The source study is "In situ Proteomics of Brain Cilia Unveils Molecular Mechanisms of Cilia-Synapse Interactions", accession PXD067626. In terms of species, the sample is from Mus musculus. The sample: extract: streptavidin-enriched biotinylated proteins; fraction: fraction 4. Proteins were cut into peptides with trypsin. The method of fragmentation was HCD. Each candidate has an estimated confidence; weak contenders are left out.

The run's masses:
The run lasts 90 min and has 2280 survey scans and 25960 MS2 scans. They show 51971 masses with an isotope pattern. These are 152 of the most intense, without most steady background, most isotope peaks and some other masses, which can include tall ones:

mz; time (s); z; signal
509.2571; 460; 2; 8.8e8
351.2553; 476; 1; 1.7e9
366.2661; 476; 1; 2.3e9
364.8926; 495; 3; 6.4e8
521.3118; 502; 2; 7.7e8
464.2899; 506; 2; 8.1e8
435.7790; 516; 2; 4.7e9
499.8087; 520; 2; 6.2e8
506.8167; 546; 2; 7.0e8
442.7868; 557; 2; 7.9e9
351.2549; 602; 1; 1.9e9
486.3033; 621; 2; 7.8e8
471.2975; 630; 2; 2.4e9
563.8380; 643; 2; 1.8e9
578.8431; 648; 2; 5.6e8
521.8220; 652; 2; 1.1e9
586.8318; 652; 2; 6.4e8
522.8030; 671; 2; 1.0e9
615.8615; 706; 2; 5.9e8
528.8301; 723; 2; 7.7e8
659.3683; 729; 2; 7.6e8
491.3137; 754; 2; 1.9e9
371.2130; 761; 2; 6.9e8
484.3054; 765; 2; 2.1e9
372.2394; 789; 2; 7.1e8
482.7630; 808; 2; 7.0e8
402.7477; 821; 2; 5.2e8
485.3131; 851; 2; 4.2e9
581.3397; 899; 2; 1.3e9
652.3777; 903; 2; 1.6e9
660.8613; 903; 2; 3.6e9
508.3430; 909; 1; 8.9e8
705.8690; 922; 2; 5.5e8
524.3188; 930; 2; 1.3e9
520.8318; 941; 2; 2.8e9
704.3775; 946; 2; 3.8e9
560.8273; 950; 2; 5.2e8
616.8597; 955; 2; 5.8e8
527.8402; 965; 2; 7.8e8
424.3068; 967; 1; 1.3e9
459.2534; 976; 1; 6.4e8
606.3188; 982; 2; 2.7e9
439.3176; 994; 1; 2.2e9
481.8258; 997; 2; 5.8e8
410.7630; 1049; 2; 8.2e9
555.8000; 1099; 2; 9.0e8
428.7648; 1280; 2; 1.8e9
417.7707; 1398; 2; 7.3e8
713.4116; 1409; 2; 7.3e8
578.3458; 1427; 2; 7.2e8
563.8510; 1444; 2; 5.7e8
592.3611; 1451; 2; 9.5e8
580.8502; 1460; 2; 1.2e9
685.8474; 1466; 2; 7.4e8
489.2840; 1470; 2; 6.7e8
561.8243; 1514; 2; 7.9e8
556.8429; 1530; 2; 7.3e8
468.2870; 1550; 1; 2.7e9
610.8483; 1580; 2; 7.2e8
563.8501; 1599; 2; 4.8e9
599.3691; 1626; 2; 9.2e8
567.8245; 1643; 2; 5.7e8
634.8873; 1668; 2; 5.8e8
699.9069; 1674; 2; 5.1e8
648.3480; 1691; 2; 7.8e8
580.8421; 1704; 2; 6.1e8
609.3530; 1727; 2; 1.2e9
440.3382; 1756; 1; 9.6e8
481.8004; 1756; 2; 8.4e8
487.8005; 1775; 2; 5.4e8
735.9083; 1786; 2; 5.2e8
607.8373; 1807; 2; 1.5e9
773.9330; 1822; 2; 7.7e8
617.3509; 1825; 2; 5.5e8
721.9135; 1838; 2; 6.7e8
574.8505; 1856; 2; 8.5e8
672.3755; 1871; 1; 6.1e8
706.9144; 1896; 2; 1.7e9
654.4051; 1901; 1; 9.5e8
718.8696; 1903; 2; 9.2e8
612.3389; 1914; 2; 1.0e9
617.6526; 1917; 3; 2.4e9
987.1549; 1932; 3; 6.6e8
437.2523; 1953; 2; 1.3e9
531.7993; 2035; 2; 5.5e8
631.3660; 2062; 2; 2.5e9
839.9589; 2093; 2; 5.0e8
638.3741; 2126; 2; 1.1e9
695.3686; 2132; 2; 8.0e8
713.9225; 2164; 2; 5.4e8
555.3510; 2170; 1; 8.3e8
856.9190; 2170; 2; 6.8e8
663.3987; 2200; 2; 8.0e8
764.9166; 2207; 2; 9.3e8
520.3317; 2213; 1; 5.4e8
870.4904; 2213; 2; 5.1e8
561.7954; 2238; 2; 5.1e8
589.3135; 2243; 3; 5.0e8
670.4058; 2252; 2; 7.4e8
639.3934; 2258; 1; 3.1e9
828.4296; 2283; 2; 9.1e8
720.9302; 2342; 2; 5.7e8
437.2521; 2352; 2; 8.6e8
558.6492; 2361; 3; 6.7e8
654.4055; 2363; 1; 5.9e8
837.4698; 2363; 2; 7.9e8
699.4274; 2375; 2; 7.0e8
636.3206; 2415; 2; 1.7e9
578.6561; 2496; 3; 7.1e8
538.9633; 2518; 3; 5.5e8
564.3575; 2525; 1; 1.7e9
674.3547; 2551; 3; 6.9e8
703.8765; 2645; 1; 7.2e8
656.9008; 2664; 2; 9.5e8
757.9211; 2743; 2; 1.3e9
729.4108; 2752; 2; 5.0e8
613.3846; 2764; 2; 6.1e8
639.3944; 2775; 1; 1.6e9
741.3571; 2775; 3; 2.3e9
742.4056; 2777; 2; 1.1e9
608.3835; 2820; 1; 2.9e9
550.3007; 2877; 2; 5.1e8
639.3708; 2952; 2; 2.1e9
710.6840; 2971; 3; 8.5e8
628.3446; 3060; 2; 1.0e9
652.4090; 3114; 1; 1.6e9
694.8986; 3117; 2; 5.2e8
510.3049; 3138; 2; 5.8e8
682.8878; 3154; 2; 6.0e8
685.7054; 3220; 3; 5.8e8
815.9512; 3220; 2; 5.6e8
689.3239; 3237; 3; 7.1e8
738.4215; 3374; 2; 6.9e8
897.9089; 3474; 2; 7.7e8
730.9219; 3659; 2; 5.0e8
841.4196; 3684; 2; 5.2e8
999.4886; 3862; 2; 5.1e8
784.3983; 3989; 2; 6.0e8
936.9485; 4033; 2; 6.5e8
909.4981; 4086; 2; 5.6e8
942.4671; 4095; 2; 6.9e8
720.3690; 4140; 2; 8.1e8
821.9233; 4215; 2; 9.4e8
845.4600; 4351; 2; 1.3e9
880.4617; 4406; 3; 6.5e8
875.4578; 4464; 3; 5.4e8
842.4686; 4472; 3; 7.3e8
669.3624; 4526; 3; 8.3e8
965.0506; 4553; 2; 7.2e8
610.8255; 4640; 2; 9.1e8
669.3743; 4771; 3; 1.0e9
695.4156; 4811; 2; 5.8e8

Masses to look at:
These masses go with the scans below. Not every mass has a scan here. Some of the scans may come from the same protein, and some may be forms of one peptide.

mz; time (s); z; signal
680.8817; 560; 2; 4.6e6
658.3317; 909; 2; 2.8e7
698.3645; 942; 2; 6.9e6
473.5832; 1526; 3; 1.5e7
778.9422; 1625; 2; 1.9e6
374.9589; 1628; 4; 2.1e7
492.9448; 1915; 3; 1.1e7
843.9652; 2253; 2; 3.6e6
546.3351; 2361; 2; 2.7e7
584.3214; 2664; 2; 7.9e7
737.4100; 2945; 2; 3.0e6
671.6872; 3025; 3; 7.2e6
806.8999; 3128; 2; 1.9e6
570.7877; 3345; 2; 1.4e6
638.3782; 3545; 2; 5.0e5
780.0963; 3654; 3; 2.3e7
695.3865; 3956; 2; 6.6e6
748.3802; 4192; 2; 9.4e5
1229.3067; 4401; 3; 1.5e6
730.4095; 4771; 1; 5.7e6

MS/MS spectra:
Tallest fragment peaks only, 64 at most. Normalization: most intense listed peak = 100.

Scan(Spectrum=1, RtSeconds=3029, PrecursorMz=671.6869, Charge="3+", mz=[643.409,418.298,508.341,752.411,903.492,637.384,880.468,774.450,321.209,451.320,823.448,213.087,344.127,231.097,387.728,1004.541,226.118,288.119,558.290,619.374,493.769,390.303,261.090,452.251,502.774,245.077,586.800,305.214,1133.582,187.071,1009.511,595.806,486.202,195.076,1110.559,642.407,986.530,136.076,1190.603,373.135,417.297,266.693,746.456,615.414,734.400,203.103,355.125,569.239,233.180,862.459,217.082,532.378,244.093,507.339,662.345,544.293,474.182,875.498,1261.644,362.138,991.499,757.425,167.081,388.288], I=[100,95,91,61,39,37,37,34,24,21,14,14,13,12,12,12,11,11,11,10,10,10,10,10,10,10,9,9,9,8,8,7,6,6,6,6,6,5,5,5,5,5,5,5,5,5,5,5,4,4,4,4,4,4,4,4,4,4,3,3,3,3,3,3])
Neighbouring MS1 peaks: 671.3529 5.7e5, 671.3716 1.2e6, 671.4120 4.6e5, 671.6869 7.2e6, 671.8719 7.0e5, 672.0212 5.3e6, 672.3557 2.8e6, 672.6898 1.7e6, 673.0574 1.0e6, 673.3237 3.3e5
Proposed peptide: (tmtpro)-LPQMETEGADEGK(tmtpro)
Probability: 0.99
Source protein: E3 ubiquitin-protein ligase UBR4 (Ubr4, A2AN08)
Marked peaks:
| m/z | ion |
|---|---|
| 643.41 | b_3 |
| 418.30 | b_1 |
| 508.34 | y_2 |
| 752.41 | y_4 |
| 903.49 | b_5 |
| 637.38 | y_3 |
| 880.47 | y_6 |
| 774.45 | b_4 |
| 451.32 | y_1 |
| 823.45 | y_5 |
| 213.09 | ET-18 internal |
| 344.13 | MET-18 internal |
| 231.10 | ET internal |
| 1004.54 | b_6 |
| 226.12 | PQ internal |
| 288.12 | TEG internal |
| 619.37 | y_3-18 |
| 390.30 | a_1 |
| 261.09 | ME internal |
| 245.08 | DE internal |
| 305.21 | cleaved tag |
| 1133.58 | b_7 |
| 187.07 | EG internal |
| 1009.51 | y_7 |
| 486.20 | PQME internal |
| 1110.56 | y_8 |
| 986.53 | b_6-18 |
| 1190.60 | b_8 |
| 373.14 | EGAD internal |
| 746.46 | a_4 |
| 615.41 | a_3 |
| 734.40 | y_4-18 |
| 203.10 | ET-28 internal |
| 862.46 | y_6-18 |
| 217.08 | DE-28 internal |
| 244.09 | GAD internal |
| 875.50 | a_5 |
| 1261.64 | b_9 |
| 362.14 | MET internal |
| 991.50 | y_7-18 |
| 757.43 | b_4-17 |

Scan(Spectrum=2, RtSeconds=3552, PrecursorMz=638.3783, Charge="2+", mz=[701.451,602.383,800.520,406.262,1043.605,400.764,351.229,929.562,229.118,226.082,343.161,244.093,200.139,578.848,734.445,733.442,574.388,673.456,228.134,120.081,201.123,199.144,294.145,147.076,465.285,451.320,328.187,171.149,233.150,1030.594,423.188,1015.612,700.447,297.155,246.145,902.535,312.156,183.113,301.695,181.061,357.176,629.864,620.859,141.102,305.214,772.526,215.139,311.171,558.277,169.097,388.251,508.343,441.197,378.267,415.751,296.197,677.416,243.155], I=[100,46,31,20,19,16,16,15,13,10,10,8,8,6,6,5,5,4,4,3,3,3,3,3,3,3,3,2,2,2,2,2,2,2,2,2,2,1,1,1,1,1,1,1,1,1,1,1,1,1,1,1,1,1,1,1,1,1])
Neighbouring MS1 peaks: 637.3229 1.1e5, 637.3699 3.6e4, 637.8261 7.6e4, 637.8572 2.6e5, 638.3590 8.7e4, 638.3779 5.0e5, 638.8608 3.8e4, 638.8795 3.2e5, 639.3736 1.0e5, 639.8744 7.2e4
Proposed peptide: (tmtpro)-TPVVVENIT
Probability: 0.99
Source protein: E3 ubiquitin-protein ligase UBR4 (Ubr4, A2AN08)
Marked peaks:
| m/z | ion |
|---|---|
| 701.45 | b_4 |
| 602.38 | b_3 |
| 800.52 | b_5 |
| 406.26 | b_1 |
| 1043.61 | b_7 |
| 929.56 | b_6 |
| 229.12 | VE internal |
| 226.08 | EN-18 internal |
| 343.16 | VEN internal |
| 244.09 | EN internal |
| 200.14 | NI-28 internal |
| 574.39 | a_3 |
| 673.46 | a_4 |
| 228.13 | NI internal |
| 201.12 | VE-28 internal |
| 199.14 | VV internal |
| 328.19 | VVE internal |
| 171.15 | VV-28 internal |
| 233.15 | y_2 |
| 1015.61 | a_7 |
| 357.18 | ENI internal |
| 629.86 | parent-17^2 |
| 305.21 | cleaved tag |
| 772.53 | a_5 |
| 215.14 | y_2-18 |
| 558.28 | y_5-17 |
| 378.27 | a_1 |
| 296.20 | PVV internal |

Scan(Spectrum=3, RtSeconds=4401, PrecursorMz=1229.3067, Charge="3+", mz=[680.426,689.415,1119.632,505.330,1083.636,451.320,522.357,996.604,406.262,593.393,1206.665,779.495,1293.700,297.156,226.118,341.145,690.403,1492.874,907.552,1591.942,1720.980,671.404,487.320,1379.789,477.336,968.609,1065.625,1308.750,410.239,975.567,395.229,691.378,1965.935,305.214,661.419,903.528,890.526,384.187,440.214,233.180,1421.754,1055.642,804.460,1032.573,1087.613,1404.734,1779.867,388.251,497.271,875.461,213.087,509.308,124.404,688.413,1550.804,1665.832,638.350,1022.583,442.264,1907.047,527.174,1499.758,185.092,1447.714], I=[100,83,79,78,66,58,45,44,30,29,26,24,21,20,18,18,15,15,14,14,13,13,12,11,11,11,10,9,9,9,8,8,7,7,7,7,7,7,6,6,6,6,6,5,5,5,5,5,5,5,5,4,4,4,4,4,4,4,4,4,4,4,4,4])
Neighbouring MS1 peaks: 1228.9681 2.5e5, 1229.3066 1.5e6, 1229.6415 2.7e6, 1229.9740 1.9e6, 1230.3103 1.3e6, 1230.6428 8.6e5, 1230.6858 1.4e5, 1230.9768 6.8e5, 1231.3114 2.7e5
Proposed peptide: (tmtpro)-TVPSPPISPQALVEGENDEQSSPDQVSAAK(tmtpro)
Probability: 0.99
Source protein: E3 ubiquitin-protein ligase UBR4 (Ubr4, A2AN08)
Marked peaks:
| m/z | ion |
|---|---|
| 680.43 | y_4 |
| 689.42 | b_4 |
| 1119.63 | y_8 |
| 505.33 | b_2 |
| 1083.64 | b_8 |
| 451.32 | y_1 |
| 522.36 | y_2 |
| 996.60 | b_7 |
| 406.26 | b_1 |
| 593.39 | y_3 |
| 1206.67 | y_9 |
| 779.50 | y_5 |
| 1293.70 | y_10 |
| 297.16 | PQA internal |
| 226.12 | PQ internal |
| 341.15 | PDQ internal |
| 1492.87 | b_12 |
| 907.55 | y_6 |
| 1591.94 | b_13 |
| 1720.98 | b_14 |
| 671.40 | b_4-18 |
| 487.32 | b_2-18 |
| 1379.79 | b_11 |
| 477.34 | a_2 |
| 968.61 | a_7 |
| 1065.63 | b_8-18 |
| 1308.75 | b_10 |
| 410.24 | PQAL internal |
| 395.23 | SPPI internal |
| 1965.94 | y_16 |
| 305.21 | cleaved tag |
| 661.42 | a_4 |
| 890.53 | y_6-17 |
| 384.19 | SPQA internal |
| 440.21 | PDQV internal |
| 1421.75 | y_11 |
| 1055.64 | a_8 |
| 1404.73 | y_11-17 |
| 1779.87 | y_14 |
| 213.09 | PD internal |
| 509.31 | PQALV internal |
| 1550.80 | y_12 |
| 1665.83 | y_13 |
| 638.35 | y_10-18^2 |
| 1022.58 | y_7 |
| 1907.05 | b_16 |
| 185.09 | PS internal |

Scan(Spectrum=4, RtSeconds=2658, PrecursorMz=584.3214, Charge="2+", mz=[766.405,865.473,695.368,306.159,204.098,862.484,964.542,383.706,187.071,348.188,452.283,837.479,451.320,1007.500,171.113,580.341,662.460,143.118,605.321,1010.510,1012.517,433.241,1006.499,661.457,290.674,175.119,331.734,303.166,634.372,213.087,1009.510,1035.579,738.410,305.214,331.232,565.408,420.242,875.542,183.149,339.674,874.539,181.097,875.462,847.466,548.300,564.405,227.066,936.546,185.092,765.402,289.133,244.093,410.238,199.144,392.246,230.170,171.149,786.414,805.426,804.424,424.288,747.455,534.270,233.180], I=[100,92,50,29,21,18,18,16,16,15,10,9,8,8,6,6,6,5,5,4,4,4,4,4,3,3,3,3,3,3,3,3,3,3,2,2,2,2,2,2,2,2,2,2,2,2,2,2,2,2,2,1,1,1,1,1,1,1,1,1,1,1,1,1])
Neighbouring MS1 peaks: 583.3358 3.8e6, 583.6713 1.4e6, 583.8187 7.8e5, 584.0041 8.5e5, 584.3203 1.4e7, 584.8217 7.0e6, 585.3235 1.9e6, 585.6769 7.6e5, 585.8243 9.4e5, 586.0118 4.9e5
Proposed peptide: (tmtpro)-FQDAVVAN
Probability: 0.99
Source protein: E3 ubiquitin-protein ligase UBR4 (Ubr4, A2AN08)
Marked peaks:
| m/z | ion |
|---|---|
| 766.41 | b_4 |
| 865.47 | b_5 |
| 695.37 | b_3 |
| 204.10 | y_2 |
| 964.54 | b_6 |
| 187.07 | y_2-17 |
| 452.28 | b_1 |
| 837.48 | a_5 |
| 171.11 | AV internal |
| 580.34 | b_2 |
| 143.12 | AV-28 internal |
| 303.17 | y_3 |
| 1035.58 | b_7 |
| 738.41 | a_4 |
| 305.21 | cleaved tag |
| 847.47 | b_5-18 |
| 936.55 | a_6 |
| 244.09 | QD internal |
| 199.14 | VV internal |
| 171.15 | VV-28 internal |
| 424.29 | a_1 |

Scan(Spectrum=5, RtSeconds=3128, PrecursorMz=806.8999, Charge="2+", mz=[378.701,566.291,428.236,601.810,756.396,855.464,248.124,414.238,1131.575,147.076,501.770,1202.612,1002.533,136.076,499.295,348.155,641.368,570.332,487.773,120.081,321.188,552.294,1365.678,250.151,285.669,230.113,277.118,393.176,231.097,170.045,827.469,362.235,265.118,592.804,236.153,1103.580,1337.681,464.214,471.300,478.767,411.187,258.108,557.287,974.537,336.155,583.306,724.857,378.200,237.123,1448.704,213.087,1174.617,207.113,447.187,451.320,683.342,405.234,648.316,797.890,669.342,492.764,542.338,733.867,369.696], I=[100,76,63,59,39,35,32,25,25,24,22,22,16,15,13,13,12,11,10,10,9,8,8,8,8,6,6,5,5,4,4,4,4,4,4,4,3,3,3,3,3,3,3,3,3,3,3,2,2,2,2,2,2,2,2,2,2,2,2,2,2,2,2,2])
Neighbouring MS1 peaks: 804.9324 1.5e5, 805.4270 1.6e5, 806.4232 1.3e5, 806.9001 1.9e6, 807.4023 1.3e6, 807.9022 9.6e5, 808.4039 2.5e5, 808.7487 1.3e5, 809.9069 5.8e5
Proposed peptide: (tmtpro)-GHAADVFEAYTQ
Probability: 0.99
Source protein: E3 ubiquitin-protein ligase UBR4 (Ubr4, A2AN08)
Marked peaks:
| m/z | ion |
|---|---|
| 566.29 | b_8^2 |
| 428.24 | b_6^2 |
| 601.81 | b_9^2 |
| 756.40 | b_5 |
| 855.46 | b_6 |
| 248.12 | y_2 |
| 1131.58 | b_8 |
| 147.08 | y_1 |
| 501.77 | b_7^2 |
| 1202.61 | b_9 |
| 1002.53 | b_7 |
| 136.08 | imm Y |
| 499.30 | b_2 |
| 348.16 | FEA internal |
| 641.37 | b_4 |
| 570.33 | b_3 |
| 120.08 | imm F |
| 1365.68 | b_10 |
| 230.11 | y_2-18 |
| 277.12 | FE internal |
| 393.18 | y_3-18 |
| 231.10 | y_2-17 |
| 827.47 | a_6 |
| 362.24 | b_1 |
| 265.12 | YT internal |
| 592.80 | b_9-18^2 |
| 1103.58 | a_8 |
| 1337.68 | a_10 |
| 464.21 | y_4-18 |
| 471.30 | a_2 |
| 411.19 | y_3 |
| 258.11 | AAD internal |
| 557.29 | b_8-18^2 |
| 974.54 | a_7 |
| 336.16 | AYT internal |
| 724.86 | b_11-18^2 |
| 237.12 | YT-28 internal |
| 1448.70 | b_11-18 |
| 1174.62 | a_9 |
| 683.34 | b_10^2 |
| 797.89 | parent-18^2 |
| 492.76 | b_7-18^2 |
| 542.34 | a_3 |
| 733.87 | b_11^2 |

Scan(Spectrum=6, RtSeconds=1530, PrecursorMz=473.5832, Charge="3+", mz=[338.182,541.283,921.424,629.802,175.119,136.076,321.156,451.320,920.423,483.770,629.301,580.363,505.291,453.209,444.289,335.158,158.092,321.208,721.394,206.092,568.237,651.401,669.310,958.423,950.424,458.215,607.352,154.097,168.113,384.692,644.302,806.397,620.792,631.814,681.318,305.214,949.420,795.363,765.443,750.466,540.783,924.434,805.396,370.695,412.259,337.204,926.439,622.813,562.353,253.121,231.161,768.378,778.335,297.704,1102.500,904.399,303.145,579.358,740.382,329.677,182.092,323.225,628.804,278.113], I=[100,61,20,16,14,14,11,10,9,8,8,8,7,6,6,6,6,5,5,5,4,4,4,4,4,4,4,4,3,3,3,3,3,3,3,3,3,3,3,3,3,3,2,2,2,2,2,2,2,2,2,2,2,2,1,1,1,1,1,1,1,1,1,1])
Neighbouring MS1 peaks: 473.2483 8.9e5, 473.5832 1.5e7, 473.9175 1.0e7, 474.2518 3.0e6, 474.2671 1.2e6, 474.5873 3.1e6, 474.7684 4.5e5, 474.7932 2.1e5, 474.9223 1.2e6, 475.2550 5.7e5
Proposed peptide: (tmtpro)-RYNLDDYR
Probability: 0.99
Source protein: E3 ubiquitin-protein ligase UBR4 (Ubr4, A2AN08)
Marked peaks:
| m/z | ion |
|---|---|
| 338.18 | y_2 |
| 541.28 | b_6^2 |
| 175.12 | y_1 |
| 136.08 | imm Y |
| 321.16 | y_2-17 |
| 483.77 | b_5^2 |
| 453.21 | y_3 |
| 158.09 | y_1-17 |
| 721.39 | b_3-17 |
| 568.24 | y_4 |
| 958.42 | y_7 |
| 607.35 | b_2-17 |
| 681.32 | y_5 |
| 305.21 | cleaved tag |
| 795.36 | y_6 |
| 622.81 | b_7^2 |
| 231.16 | b_1^2 |
| 778.34 | y_6-17 |
| 278.11 | YN internal |

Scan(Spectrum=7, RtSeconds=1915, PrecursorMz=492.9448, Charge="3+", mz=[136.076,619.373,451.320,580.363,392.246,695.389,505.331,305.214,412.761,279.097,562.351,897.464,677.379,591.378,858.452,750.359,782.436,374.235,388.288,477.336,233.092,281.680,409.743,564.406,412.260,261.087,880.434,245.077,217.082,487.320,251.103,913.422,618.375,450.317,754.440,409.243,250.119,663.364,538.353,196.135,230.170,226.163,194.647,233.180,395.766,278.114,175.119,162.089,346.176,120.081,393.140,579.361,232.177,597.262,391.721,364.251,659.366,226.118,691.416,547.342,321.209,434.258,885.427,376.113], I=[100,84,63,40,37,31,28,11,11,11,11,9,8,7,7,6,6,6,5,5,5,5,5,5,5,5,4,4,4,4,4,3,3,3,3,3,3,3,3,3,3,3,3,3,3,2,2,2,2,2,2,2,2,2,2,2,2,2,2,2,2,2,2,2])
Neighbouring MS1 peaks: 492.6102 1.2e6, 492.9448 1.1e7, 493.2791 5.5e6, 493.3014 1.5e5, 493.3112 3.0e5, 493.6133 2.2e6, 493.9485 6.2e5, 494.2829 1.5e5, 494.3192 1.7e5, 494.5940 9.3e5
Proposed peptide: (tmtpro)-SINYDEK(tmtpro)
Probability: 0.99
Source protein: E3 ubiquitin-protein ligase UBR4 (Ubr4, A2AN08)
Marked peaks:
| m/z | ion |
|---|---|
| 136.08 | imm Y |
| 619.37 | b_3 |
| 451.32 | y_1 |
| 580.36 | y_2 |
| 392.25 | b_1 |
| 695.39 | y_3 |
| 505.33 | b_2 |
| 305.21 | cleaved tag |
| 279.10 | YD internal |
| 562.35 | y_2-18 |
| 897.46 | b_5 |
| 677.38 | y_3-18 |
| 591.38 | a_3 |
| 858.45 | y_4 |
| 782.44 | b_4 |
| 477.34 | a_2 |
| 281.68 | y_2-18^2 |
| 880.43 | b_5-17 |
| 245.08 | DE internal |
| 217.08 | DE-28 internal |
| 487.32 | b_2-18 |
| 251.10 | YD-28 internal |
| 754.44 | a_4 |
| 250.12 | NY-28 internal |
| 226.16 | y_1^2 |
| 278.11 | NY internal |
| 393.14 | NYD internal |
| 364.25 | a_1 |

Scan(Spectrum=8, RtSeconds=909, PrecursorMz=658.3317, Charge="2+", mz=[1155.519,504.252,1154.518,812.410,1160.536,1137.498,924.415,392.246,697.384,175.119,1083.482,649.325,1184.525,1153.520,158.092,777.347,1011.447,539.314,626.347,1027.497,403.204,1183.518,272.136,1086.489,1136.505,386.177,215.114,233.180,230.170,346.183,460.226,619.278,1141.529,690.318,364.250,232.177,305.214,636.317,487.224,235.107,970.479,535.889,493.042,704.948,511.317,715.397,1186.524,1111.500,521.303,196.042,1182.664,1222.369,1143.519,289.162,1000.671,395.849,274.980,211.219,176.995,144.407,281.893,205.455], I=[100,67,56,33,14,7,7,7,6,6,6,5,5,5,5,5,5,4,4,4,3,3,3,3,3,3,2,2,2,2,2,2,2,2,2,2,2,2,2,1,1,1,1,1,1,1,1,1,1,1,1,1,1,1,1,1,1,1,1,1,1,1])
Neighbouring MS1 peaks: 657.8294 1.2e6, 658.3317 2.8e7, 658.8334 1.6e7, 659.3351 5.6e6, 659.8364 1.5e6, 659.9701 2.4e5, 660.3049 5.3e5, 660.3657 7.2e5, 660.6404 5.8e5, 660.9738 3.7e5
Proposed peptide: (tmtpro)-SFSADTGGGGR
Probability: 0.99
Source protein: E3 ubiquitin-protein ligase UBR4 (Ubr4, A2AN08)
Marked peaks:
| m/z | ion |
|---|---|
| 504.25 | y_6 |
| 812.41 | b_5 |
| 924.42 | y_10 |
| 392.25 | b_1 |
| 697.38 | b_4 |
| 175.12 | y_1 |
| 649.33 | parent-18^2 |
| 158.09 | y_1-17 |
| 777.35 | y_9 |
| 539.31 | b_2 |
| 626.35 | b_3 |
| 1027.50 | b_8 |
| 403.20 | y_5 |
| 272.14 | y_3-17 |
| 386.18 | y_5-17 |
| 215.11 | y_2-17 |
| 346.18 | y_4 |
| 619.28 | y_7 |
| 690.32 | y_8 |
| 364.25 | a_1 |
| 305.21 | cleaved tag |
| 487.22 | y_6-17 |
| 235.11 | FS internal |
| 970.48 | b_7 |
| 511.32 | a_2 |
| 521.30 | b_2-18 |
| 289.16 | y_3 |

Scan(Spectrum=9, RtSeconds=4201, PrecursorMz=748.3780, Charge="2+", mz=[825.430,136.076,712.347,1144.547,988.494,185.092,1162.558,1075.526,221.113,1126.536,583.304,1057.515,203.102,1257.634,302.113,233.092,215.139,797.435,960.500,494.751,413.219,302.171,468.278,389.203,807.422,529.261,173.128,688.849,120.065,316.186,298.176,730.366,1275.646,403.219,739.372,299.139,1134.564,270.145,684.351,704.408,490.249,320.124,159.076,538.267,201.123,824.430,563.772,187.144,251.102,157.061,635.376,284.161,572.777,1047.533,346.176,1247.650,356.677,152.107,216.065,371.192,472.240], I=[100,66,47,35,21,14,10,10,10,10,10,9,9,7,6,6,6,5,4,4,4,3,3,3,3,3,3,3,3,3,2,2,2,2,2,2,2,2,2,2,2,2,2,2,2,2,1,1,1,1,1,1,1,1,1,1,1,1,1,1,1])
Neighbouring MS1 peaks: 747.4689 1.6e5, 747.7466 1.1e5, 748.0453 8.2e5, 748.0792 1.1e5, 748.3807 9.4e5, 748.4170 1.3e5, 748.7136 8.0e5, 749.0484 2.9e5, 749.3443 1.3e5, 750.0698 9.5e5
Proposed peptide: (tmtpro)-YDELYSSLTT
Probability: 0.99
Source protein: E3 ubiquitin-protein ligase UBR4 (Ubr4, A2AN08)
Marked peaks:
| m/z | ion |
|---|---|
| 825.43 | b_4 |
| 136.08 | imm Y |
| 712.35 | b_3 |
| 1144.55 | b_7-18 |
| 988.49 | b_5 |
| 1162.56 | b_7 |
| 1075.53 | b_6 |
| 221.11 | y_2 |
| 583.30 | b_2 |
| 1057.52 | b_6-18 |
| 203.10 | y_2-18 |
| 1257.63 | b_8-18 |
| 233.09 | YS-18 internal |
| 215.14 | LT internal |
| 797.44 | a_4 |
| 960.50 | a_5 |
| 302.17 | SLT internal |
| 468.28 | b_1 |
| 389.20 | SSLT internal |
| 807.42 | b_4-18 |
| 173.13 | SL-28 internal |
| 120.07 | y_1 |
| 316.19 | y_3-18 |
| 1275.65 | b_8 |
| 403.22 | y_4-18 |
| 739.37 | parent-18^2 |
| 1134.56 | a_7 |
| 684.35 | a_3 |
| 490.25 | y_5-18 |
| 201.12 | SL internal |
| 187.14 | LT-28 internal |
| 251.10 | YS internal |
| 284.16 | SLT-18 internal |
| 1047.53 | a_6 |
| 1247.65 | a_8 |

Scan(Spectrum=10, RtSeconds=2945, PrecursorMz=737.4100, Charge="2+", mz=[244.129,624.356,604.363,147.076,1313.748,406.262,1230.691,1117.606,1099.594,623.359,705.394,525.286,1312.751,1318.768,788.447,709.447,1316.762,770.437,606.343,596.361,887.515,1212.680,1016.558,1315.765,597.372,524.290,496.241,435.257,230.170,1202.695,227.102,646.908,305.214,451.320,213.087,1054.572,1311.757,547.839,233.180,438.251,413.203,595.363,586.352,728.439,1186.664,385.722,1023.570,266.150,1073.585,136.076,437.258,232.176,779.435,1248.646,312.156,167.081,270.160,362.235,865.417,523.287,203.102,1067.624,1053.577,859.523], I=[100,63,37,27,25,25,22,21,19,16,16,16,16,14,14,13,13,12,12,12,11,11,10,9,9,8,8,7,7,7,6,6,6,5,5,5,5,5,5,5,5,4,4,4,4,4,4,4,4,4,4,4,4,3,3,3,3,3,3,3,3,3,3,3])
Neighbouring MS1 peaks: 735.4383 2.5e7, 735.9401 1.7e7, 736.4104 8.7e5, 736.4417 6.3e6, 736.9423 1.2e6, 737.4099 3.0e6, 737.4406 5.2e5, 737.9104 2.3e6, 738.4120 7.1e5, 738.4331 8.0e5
Proposed peptide: (tmtpro)-TPTPSVETLPQ
Probability: 0.99
Source protein: Calmodulin-regulated spectrin-associated protein 1 (Camsap1, A2AHC3)
Marked peaks:
| m/z | ion |
|---|---|
| 244.13 | y_2 |
| 604.36 | b_3 |
| 147.08 | y_1 |
| 406.26 | b_1 |
| 1230.69 | b_9 |
| 1117.61 | b_8 |
| 1099.59 | b_8-18 |
| 788.45 | b_5 |
| 770.44 | b_5-18 |
| 887.52 | b_6 |
| 1212.68 | b_9-18 |
| 1016.56 | b_7 |
| 1202.70 | a_9 |
| 227.10 | y_2-17 |
| 305.21 | cleaved tag |
| 413.20 | PSVE internal |
| 586.35 | b_3-18 |
| 859.52 | a_6 |

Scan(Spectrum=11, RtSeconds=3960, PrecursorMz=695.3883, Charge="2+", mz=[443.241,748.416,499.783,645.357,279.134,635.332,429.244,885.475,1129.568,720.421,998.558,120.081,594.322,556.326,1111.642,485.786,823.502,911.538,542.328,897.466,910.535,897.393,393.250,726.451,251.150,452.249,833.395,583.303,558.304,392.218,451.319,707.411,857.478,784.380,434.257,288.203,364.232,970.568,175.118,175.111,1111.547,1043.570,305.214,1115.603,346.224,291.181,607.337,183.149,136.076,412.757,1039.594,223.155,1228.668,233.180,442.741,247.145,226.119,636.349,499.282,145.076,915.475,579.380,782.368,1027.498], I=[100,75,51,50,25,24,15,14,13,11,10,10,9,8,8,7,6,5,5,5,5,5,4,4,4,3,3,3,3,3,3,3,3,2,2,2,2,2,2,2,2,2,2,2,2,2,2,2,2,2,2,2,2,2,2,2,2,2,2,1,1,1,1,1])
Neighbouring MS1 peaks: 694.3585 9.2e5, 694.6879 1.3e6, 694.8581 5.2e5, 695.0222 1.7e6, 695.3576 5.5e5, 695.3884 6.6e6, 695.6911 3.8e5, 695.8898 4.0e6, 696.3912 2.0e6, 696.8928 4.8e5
Proposed peptide: (tmtpro)-ESNIHLIPY
Probability: 0.95
Source protein: E3 ubiquitin-protein ligase UBR4 (Ubr4, A2AN08)
Marked peaks:
| m/z | ion |
|---|---|
| 443.24 | b_5^2 |
| 748.42 | b_4 |
| 499.78 | b_6^2 |
| 279.13 | y_2 |
| 635.33 | b_3 |
| 885.48 | b_5 |
| 720.42 | a_4 |
| 998.56 | b_6 |
| 556.33 | b_7^2 |
| 1111.64 | b_7 |
| 251.15 | IH internal |
| 392.22 | y_3 |
| 857.48 | a_5 |
| 434.26 | b_1 |
| 364.23 | IHL internal |
| 970.57 | a_6 |
| 305.21 | cleaved tag |
| 607.34 | a_3 |
| 136.08 | imm Y |
| 223.16 | IH-28 internal |

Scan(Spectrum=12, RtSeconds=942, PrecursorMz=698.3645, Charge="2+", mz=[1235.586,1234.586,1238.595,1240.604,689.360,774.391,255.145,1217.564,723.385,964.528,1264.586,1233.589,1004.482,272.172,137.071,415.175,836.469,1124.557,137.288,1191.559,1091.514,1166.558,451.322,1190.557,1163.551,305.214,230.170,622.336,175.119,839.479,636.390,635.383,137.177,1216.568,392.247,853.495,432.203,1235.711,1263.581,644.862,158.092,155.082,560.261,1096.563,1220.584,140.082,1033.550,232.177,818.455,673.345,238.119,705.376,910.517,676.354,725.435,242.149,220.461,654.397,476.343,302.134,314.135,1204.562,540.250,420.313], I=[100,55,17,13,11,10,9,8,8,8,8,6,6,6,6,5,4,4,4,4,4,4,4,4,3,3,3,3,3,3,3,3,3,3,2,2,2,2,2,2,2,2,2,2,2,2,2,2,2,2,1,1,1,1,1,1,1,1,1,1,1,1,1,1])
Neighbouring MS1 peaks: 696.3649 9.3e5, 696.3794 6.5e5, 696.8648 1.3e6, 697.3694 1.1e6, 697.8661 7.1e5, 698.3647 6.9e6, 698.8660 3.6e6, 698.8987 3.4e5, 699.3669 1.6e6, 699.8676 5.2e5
Proposed peptide: (tmtpro)-STETLQC(cam)PR
Probability: 0.99
Source protein: E3 ubiquitin-protein ligase UBR4 (Ubr4, A2AN08)
Marked peaks:
| m/z | ion |
|---|---|
| 689.36 | parent-18^2 |
| 774.39 | y_6 |
| 255.15 | y_2-17 |
| 723.39 | b_4 |
| 964.53 | b_6 |
| 1004.48 | y_8 |
| 272.17 | y_2 |
| 415.18 | y_3-17 |
| 836.47 | b_5 |
| 1124.56 | b_7 |
| 305.21 | cleaved tag |
| 622.34 | b_3 |
| 175.12 | y_1 |
| 392.25 | b_1 |
| 432.20 | y_3 |
| 158.09 | y_1-17 |
| 560.26 | y_4 |
| 1096.56 | a_7 |
| 818.46 | b_5-18 |
| 673.35 | y_5 |
| 705.38 | b_4-18 |

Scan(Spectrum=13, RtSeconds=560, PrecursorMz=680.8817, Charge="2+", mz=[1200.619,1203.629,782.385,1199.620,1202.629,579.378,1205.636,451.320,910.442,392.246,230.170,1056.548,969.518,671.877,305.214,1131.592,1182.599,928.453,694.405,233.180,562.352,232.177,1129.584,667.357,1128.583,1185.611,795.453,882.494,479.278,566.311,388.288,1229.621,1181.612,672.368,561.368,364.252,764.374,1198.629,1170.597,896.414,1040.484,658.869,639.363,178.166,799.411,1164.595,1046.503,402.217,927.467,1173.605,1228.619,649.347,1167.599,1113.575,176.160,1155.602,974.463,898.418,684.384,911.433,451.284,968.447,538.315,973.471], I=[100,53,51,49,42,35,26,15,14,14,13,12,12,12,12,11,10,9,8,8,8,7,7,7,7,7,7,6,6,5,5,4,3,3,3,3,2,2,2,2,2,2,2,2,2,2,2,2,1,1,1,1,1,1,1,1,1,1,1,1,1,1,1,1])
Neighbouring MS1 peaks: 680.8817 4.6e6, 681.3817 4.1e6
Proposed peptide: (tmtpro)-SSSTDQK(tmtpro)
Probability: 0.99
Source protein: Neurofilament heavy polypeptide (Nefh, P19246)
Marked peaks:
| m/z | ion |
|---|---|
| 782.39 | b_5 |
| 579.38 | y_2 |
| 451.32 | y_1 |
| 910.44 | b_6 |
| 392.25 | b_1 |
| 969.52 | y_6 |
| 671.88 | parent-18^2 |
| 305.21 | cleaved tag |
| 694.41 | y_3 |
| 562.35 | y_2-17 |
| 667.36 | b_4 |
| 795.45 | y_4 |
| 479.28 | b_2 |
| 566.31 | b_3 |
| 672.37 | parent-17^2 |
| 561.37 | y_2-18 |
| 364.25 | a_1 |
| 764.37 | b_5-18 |
| 639.36 | a_4 |
| 649.35 | b_4-18 |
| 451.28 | a_2 |
| 538.32 | a_3 |

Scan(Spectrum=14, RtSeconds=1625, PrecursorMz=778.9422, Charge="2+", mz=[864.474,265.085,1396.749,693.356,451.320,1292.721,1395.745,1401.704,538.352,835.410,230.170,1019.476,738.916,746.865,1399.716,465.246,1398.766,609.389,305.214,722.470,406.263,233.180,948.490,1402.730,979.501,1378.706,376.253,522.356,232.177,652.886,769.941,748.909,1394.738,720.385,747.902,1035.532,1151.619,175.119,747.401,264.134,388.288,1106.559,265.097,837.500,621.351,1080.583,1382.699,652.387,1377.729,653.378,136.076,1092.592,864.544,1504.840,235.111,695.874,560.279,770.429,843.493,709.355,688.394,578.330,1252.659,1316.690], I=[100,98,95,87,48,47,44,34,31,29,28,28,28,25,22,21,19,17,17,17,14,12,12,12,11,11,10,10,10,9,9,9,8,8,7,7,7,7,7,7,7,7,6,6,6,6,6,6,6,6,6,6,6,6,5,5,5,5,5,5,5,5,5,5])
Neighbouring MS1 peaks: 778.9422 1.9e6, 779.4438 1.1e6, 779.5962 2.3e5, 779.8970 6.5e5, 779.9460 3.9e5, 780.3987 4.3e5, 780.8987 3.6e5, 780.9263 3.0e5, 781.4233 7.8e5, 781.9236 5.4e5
Proposed peptide: (tmtpro)-TANEDLSAK(tmtpro)
Probability: 0.99
Source protein: E3 ubiquitin-protein ligase UBR4 (Ubr4, A2AN08)
Marked peaks:
| m/z | ion |
|---|---|
| 451.32 | y_1 |
| 835.41 | b_5 |
| 609.39 | y_3 |
| 305.21 | cleaved tag |
| 722.47 | y_4 |
| 406.26 | b_1 |
| 948.49 | b_6 |
| 522.36 | y_2 |
| 769.94 | parent-18^2 |
| 720.39 | b_4 |
| 1035.53 | b_7 |
| 1151.62 | y_8 |
| 1106.56 | b_8 |
| 837.50 | y_5 |
| 1080.58 | y_7 |
| 770.43 | parent-17^2 |

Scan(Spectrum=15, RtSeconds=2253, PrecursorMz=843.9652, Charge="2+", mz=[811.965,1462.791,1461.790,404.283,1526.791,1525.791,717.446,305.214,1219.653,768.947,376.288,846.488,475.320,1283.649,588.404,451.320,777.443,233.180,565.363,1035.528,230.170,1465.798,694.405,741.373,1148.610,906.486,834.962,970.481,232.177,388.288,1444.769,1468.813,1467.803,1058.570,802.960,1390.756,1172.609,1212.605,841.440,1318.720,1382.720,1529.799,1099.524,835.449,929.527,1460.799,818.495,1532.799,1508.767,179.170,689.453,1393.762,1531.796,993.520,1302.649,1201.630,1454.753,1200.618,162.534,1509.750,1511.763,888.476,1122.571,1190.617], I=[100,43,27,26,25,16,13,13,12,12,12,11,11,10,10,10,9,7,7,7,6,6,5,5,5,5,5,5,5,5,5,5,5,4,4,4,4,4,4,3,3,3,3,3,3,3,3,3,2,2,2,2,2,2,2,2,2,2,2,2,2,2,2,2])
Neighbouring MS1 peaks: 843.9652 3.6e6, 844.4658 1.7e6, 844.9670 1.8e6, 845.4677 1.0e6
Proposed peptide: (tmtpro)-VALEEM(ox)ENK(tmtpro)
Probability: 0.99
Source protein: E3 ubiquitin-protein ligase UBR4 (Ubr4, A2AN08)
Marked peaks:
| m/z | ion |
|---|---|
| 811.97 | parent-64^2 |
| 404.28 | b_1 |
| 717.45 | b_4 |
| 305.21 | cleaved tag |
| 1219.65 | y_8-64 |
| 376.29 | a_1 |
| 846.49 | b_5 |
| 475.32 | b_2 |
| 1283.65 | y_8 |
| 588.40 | b_3 |
| 451.32 | y_1 |
| 777.44 | y_4-64 |
| 565.36 | y_2 |
| 1035.53 | y_6-64 |
| 694.41 | y_3 |
| 1148.61 | y_7-64 |
| 906.49 | y_5-64 |
| 834.96 | parent-18^2 |
| 970.48 | y_5 |
| 1058.57 | b_7-64 |
| 1172.61 | b_8-64 |
| 1212.61 | y_7 |
| 841.44 | y_4 |
| 1099.52 | y_6 |
| 835.45 | parent-17^2 |
| 929.53 | b_6-64 |
| 818.50 | a_5 |
| 689.45 | a_4 |
| 993.52 | b_6 |
| 1122.57 | b_7 |

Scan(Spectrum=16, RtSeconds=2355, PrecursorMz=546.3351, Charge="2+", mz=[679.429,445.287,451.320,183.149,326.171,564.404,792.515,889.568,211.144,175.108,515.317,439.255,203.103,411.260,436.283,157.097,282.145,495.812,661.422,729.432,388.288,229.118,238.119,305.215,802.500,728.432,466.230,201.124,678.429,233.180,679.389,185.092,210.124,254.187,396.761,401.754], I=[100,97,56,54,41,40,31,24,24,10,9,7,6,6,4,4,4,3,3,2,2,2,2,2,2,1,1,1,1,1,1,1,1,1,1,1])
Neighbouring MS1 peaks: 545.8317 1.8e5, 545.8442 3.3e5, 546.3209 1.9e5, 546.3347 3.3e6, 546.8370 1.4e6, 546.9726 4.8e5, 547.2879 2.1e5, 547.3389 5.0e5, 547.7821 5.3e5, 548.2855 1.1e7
Proposed peptide: TTPLDLK(tmtpro)
Probability: 0.99
Source protein: E3 ubiquitin-protein ligase UBR4 (Ubr4, A2AN08)
Marked peaks:
| m/z | ion |
|---|---|
| 679.43 | y_3 |
| 445.29 | y_5^2 |
| 451.32 | y_1 |
| 183.15 | PL-28 internal |
| 326.17 | PLD internal |
| 564.40 | y_2 |
| 792.52 | y_4 |
| 889.57 | y_5 |
| 211.14 | PL internal |
| 175.11 | a_2 |
| 439.26 | PLDL internal |
| 203.10 | b_2 |
| 436.28 | y_5-18^2 |
| 282.15 | b_3-18 |
| 495.81 | y_6^2 |
| 661.42 | y_3-18 |
| 229.12 | LD internal |
| 305.22 | cleaved tag |
| 201.12 | LD-28 internal |
| 185.09 | b_2-18 |
| 396.76 | y_4^2 |

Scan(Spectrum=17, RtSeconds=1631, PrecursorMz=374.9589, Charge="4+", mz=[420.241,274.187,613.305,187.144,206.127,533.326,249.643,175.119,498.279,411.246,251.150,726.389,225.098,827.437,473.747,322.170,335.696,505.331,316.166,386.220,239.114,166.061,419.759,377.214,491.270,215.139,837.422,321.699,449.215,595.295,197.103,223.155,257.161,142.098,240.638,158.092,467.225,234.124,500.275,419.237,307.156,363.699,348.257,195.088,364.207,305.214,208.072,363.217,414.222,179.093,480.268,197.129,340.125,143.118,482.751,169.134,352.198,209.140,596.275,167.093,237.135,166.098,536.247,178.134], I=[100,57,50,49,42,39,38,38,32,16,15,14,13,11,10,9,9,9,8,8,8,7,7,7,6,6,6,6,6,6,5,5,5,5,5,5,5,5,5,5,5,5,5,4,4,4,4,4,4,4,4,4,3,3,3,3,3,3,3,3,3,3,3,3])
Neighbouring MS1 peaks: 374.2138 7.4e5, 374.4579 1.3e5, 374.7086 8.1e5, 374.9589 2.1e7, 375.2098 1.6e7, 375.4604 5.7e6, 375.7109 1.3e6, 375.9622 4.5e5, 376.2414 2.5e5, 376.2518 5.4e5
Proposed peptide: (tmtpro)-DLHTLDSHVR
Probability: 0.99
Source protein: E3 ubiquitin-protein ligase UBR4 (Ubr4, A2AN08)
Marked peaks:
| m/z | ion |
|---|---|
| 420.24 | b_1 |
| 274.19 | y_2 |
| 613.31 | y_5 |
| 187.14 | TL-28 internal |
| 206.13 | y_3^2 |
| 533.33 | b_2 |
| 249.64 | y_4^2 |
| 175.12 | y_1 |
| 498.28 | y_4 |
| 411.25 | y_3 |
| 251.15 | LH internal |
| 726.39 | y_6 |
| 225.10 | SH internal |
| 827.44 | y_7 |
| 473.75 | y_8-18^2 |
| 322.17 | y_8^3 |
| 335.70 | b_3^2 |
| 505.33 | a_2 |
| 386.22 | b_4^2 |
| 239.11 | HT internal |
| 377.21 | b_4-18^2 |
| 491.27 | b_6-18^2 |
| 215.14 | TL internal |
| 595.30 | y_5-18 |
| 197.10 | SH-28 internal |
| 223.16 | LH-28 internal |
| 257.16 | y_2-17 |
| 240.64 | y_4-18^2 |
| 158.09 | y_1-17 |
| 467.23 | HTLD internal |
| 500.28 | b_6^2 |
| 307.16 | y_5^2 |
| 363.70 | y_6^2 |
| 305.21 | cleaved tag |
| 414.22 | y_7^2 |
| 480.27 | y_4-18 |
| 197.13 | TL-18 internal |
| 340.13 | DSH internal |
| 482.75 | y_8^2 |
| 352.20 | LHT internal |
| 209.14 | HV-28 internal |
| 596.28 | y_5-17 |
| 237.14 | HV internal |

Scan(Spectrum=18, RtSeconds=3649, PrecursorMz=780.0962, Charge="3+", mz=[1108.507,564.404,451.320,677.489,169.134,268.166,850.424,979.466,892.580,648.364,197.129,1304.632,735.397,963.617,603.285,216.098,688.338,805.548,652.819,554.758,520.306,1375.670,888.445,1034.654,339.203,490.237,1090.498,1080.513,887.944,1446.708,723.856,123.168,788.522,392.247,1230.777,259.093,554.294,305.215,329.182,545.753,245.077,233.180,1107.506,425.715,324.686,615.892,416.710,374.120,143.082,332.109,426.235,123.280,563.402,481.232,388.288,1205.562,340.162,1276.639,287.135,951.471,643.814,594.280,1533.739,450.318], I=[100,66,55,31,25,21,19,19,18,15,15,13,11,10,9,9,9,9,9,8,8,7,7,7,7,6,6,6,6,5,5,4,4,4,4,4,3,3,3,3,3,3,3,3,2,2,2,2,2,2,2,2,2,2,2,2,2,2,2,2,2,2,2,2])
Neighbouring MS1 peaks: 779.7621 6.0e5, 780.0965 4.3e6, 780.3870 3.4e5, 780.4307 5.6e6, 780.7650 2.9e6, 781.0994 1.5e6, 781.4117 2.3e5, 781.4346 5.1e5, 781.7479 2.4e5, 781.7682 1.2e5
Proposed peptide: (tmtpro)-SQQSDEEPVAASQLLK(tmtpro)
Probability: 0.99
Source protein: E3 ubiquitin-protein ligase UBR4 (Ubr4, A2AN08)
Marked peaks:
| m/z | ion |
|---|---|
| 1108.51 | b_7 |
| 564.40 | y_2 |
| 451.32 | y_1 |
| 677.49 | y_3 |
| 169.13 | PV-28 internal |
| 268.17 | PVA internal |
| 850.42 | b_5 |
| 979.47 | b_6 |
| 892.58 | y_5 |
| 648.36 | b_3 |
| 197.13 | PV internal |
| 1304.63 | b_9 |
| 735.40 | b_4 |
| 963.62 | y_6 |
| 216.10 | QS internal |
| 805.55 | y_4 |
| 520.31 | b_2 |
| 1375.67 | b_10 |
| 1034.65 | y_7 |
| 339.20 | PVAA internal |
| 1090.50 | b_7-18 |
| 1080.51 | a_7 |
| 1446.71 | b_11 |
| 788.52 | y_4-17 |
| 392.25 | b_1 |
| 1230.78 | y_9 |
| 259.09 | EE internal |
| 554.29 | PVAASQ internal |
| 305.22 | cleaved tag |
| 329.18 | SQL internal |
| 245.08 | DE internal |
| 615.89 | y_9^2 |
| 374.12 | DEE internal |
| 143.08 | AA internal |
| 332.11 | SDE internal |
| 426.24 | PVAAS internal |
| 1205.56 | b_8 |
| 1276.64 | a_9 |
| 287.14 | ASQ internal |
| 951.47 | a_6 |
| 1533.74 | b_12 |

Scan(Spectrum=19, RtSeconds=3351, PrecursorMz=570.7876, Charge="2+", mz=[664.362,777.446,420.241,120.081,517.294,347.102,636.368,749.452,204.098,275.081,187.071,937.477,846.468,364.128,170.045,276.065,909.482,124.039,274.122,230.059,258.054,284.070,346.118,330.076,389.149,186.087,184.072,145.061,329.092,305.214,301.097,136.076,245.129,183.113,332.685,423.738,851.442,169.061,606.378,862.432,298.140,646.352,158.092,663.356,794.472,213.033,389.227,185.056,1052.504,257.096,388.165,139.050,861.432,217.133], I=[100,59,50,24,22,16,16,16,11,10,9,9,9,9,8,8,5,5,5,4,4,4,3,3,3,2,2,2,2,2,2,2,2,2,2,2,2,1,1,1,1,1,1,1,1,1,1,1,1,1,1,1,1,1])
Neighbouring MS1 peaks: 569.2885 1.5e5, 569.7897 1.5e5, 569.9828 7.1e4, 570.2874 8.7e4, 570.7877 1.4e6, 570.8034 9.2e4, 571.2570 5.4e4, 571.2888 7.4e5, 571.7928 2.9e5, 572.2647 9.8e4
Proposed peptide: (tmtpro)-DPFLC(cam)NA
Probability: 0.98
Source protein: E3 ubiquitin-protein ligase UBR4 (Ubr4, A2AN08)
Marked peaks:
| m/z | ion |
|---|---|
| 664.36 | b_3 |
| 777.45 | b_4 |
| 420.24 | b_1 |
| 120.08 | imm F |
| 517.29 | b_2 |
| 347.10 | y_3-17 |
| 636.37 | a_3 |
| 749.45 | a_4 |
| 204.10 | y_2 |
| 275.08 | C(cam)N internal |
| 187.07 | y_2-17 |
| 937.48 | b_5 |
| 364.13 | y_3 |
| 909.48 | a_5 |
| 274.12 | LC(cam) internal |
| 346.12 | y_3-18 |
| 186.09 | y_2-18 |
| 305.21 | cleaved tag |
| 245.13 | PF internal |
| 646.35 | b_3-18 |
| 388.17 | LC(cam)N internal |
| 217.13 | PF-28 internal |

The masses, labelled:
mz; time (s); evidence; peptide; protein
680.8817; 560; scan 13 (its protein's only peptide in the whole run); (tmtpro)-SSSTDQK(tmtpro); Nefh (rests on one peptide)
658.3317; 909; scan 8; (tmtpro)-SFSADTGGGGR; Ubr4
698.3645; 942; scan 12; (tmtpro)-STETLQC(cam)PR; Ubr4
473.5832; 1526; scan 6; (tmtpro)-RYNLDDYR; Ubr4
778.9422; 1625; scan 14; (tmtpro)-TANEDLSAK(tmtpro); Ubr4
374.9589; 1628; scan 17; (tmtpro)-DLHTLDSHVR; Ubr4
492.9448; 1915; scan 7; (tmtpro)-SINYDEK(tmtpro); Ubr4
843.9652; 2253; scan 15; (tmtpro)-VALEEM(ox)ENK(tmtpro); Ubr4
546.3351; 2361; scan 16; TTPLDLK(tmtpro); Ubr4
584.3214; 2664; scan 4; (tmtpro)-FQDAVVAN; Ubr4
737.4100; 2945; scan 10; (tmtpro)-TPTPSVETLPQ; Camsap1
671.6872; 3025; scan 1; (tmtpro)-LPQMETEGADEGK(tmtpro); Ubr4
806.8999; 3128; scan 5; (tmtpro)-GHAADVFEAYTQ; Ubr4
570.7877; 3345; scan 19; (tmtpro)-DPFLC(cam)NA; Ubr4
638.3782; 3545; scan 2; (tmtpro)-TPVVVENIT; Ubr4
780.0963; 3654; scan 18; (tmtpro)-SQQSDEEPVAASQLLK(tmtpro); Ubr4
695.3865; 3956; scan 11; (tmtpro)-ESNIHLIPY; Ubr4
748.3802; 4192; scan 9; (tmtpro)-YDELYSSLTT; Ubr4
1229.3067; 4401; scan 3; (tmtpro)-TVPSPPISPQALVEGENDEQSSPDQVSAAK(tmtpro); Ubr4
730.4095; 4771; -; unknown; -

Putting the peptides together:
- Scans 1, 2, 3, 4, 5, 6, 7, 8, 9, 11, 12, 14, 15, 16, 17, 18 and 19: 17 peptides of E3 ubiquitin-protein ligase UBR4 (Ubr4, A2AN08). These scans cover residues 205-234, 273-280, 963-972, 1413-1421, 2594-2606, 3108-3123, 3144-3155, 3226-3235, 3651-3659, 3686-3699, 4002-4010, 4113-4119, 4316-4323, 4859-4867 and 4970-4989 of its 5180 residues.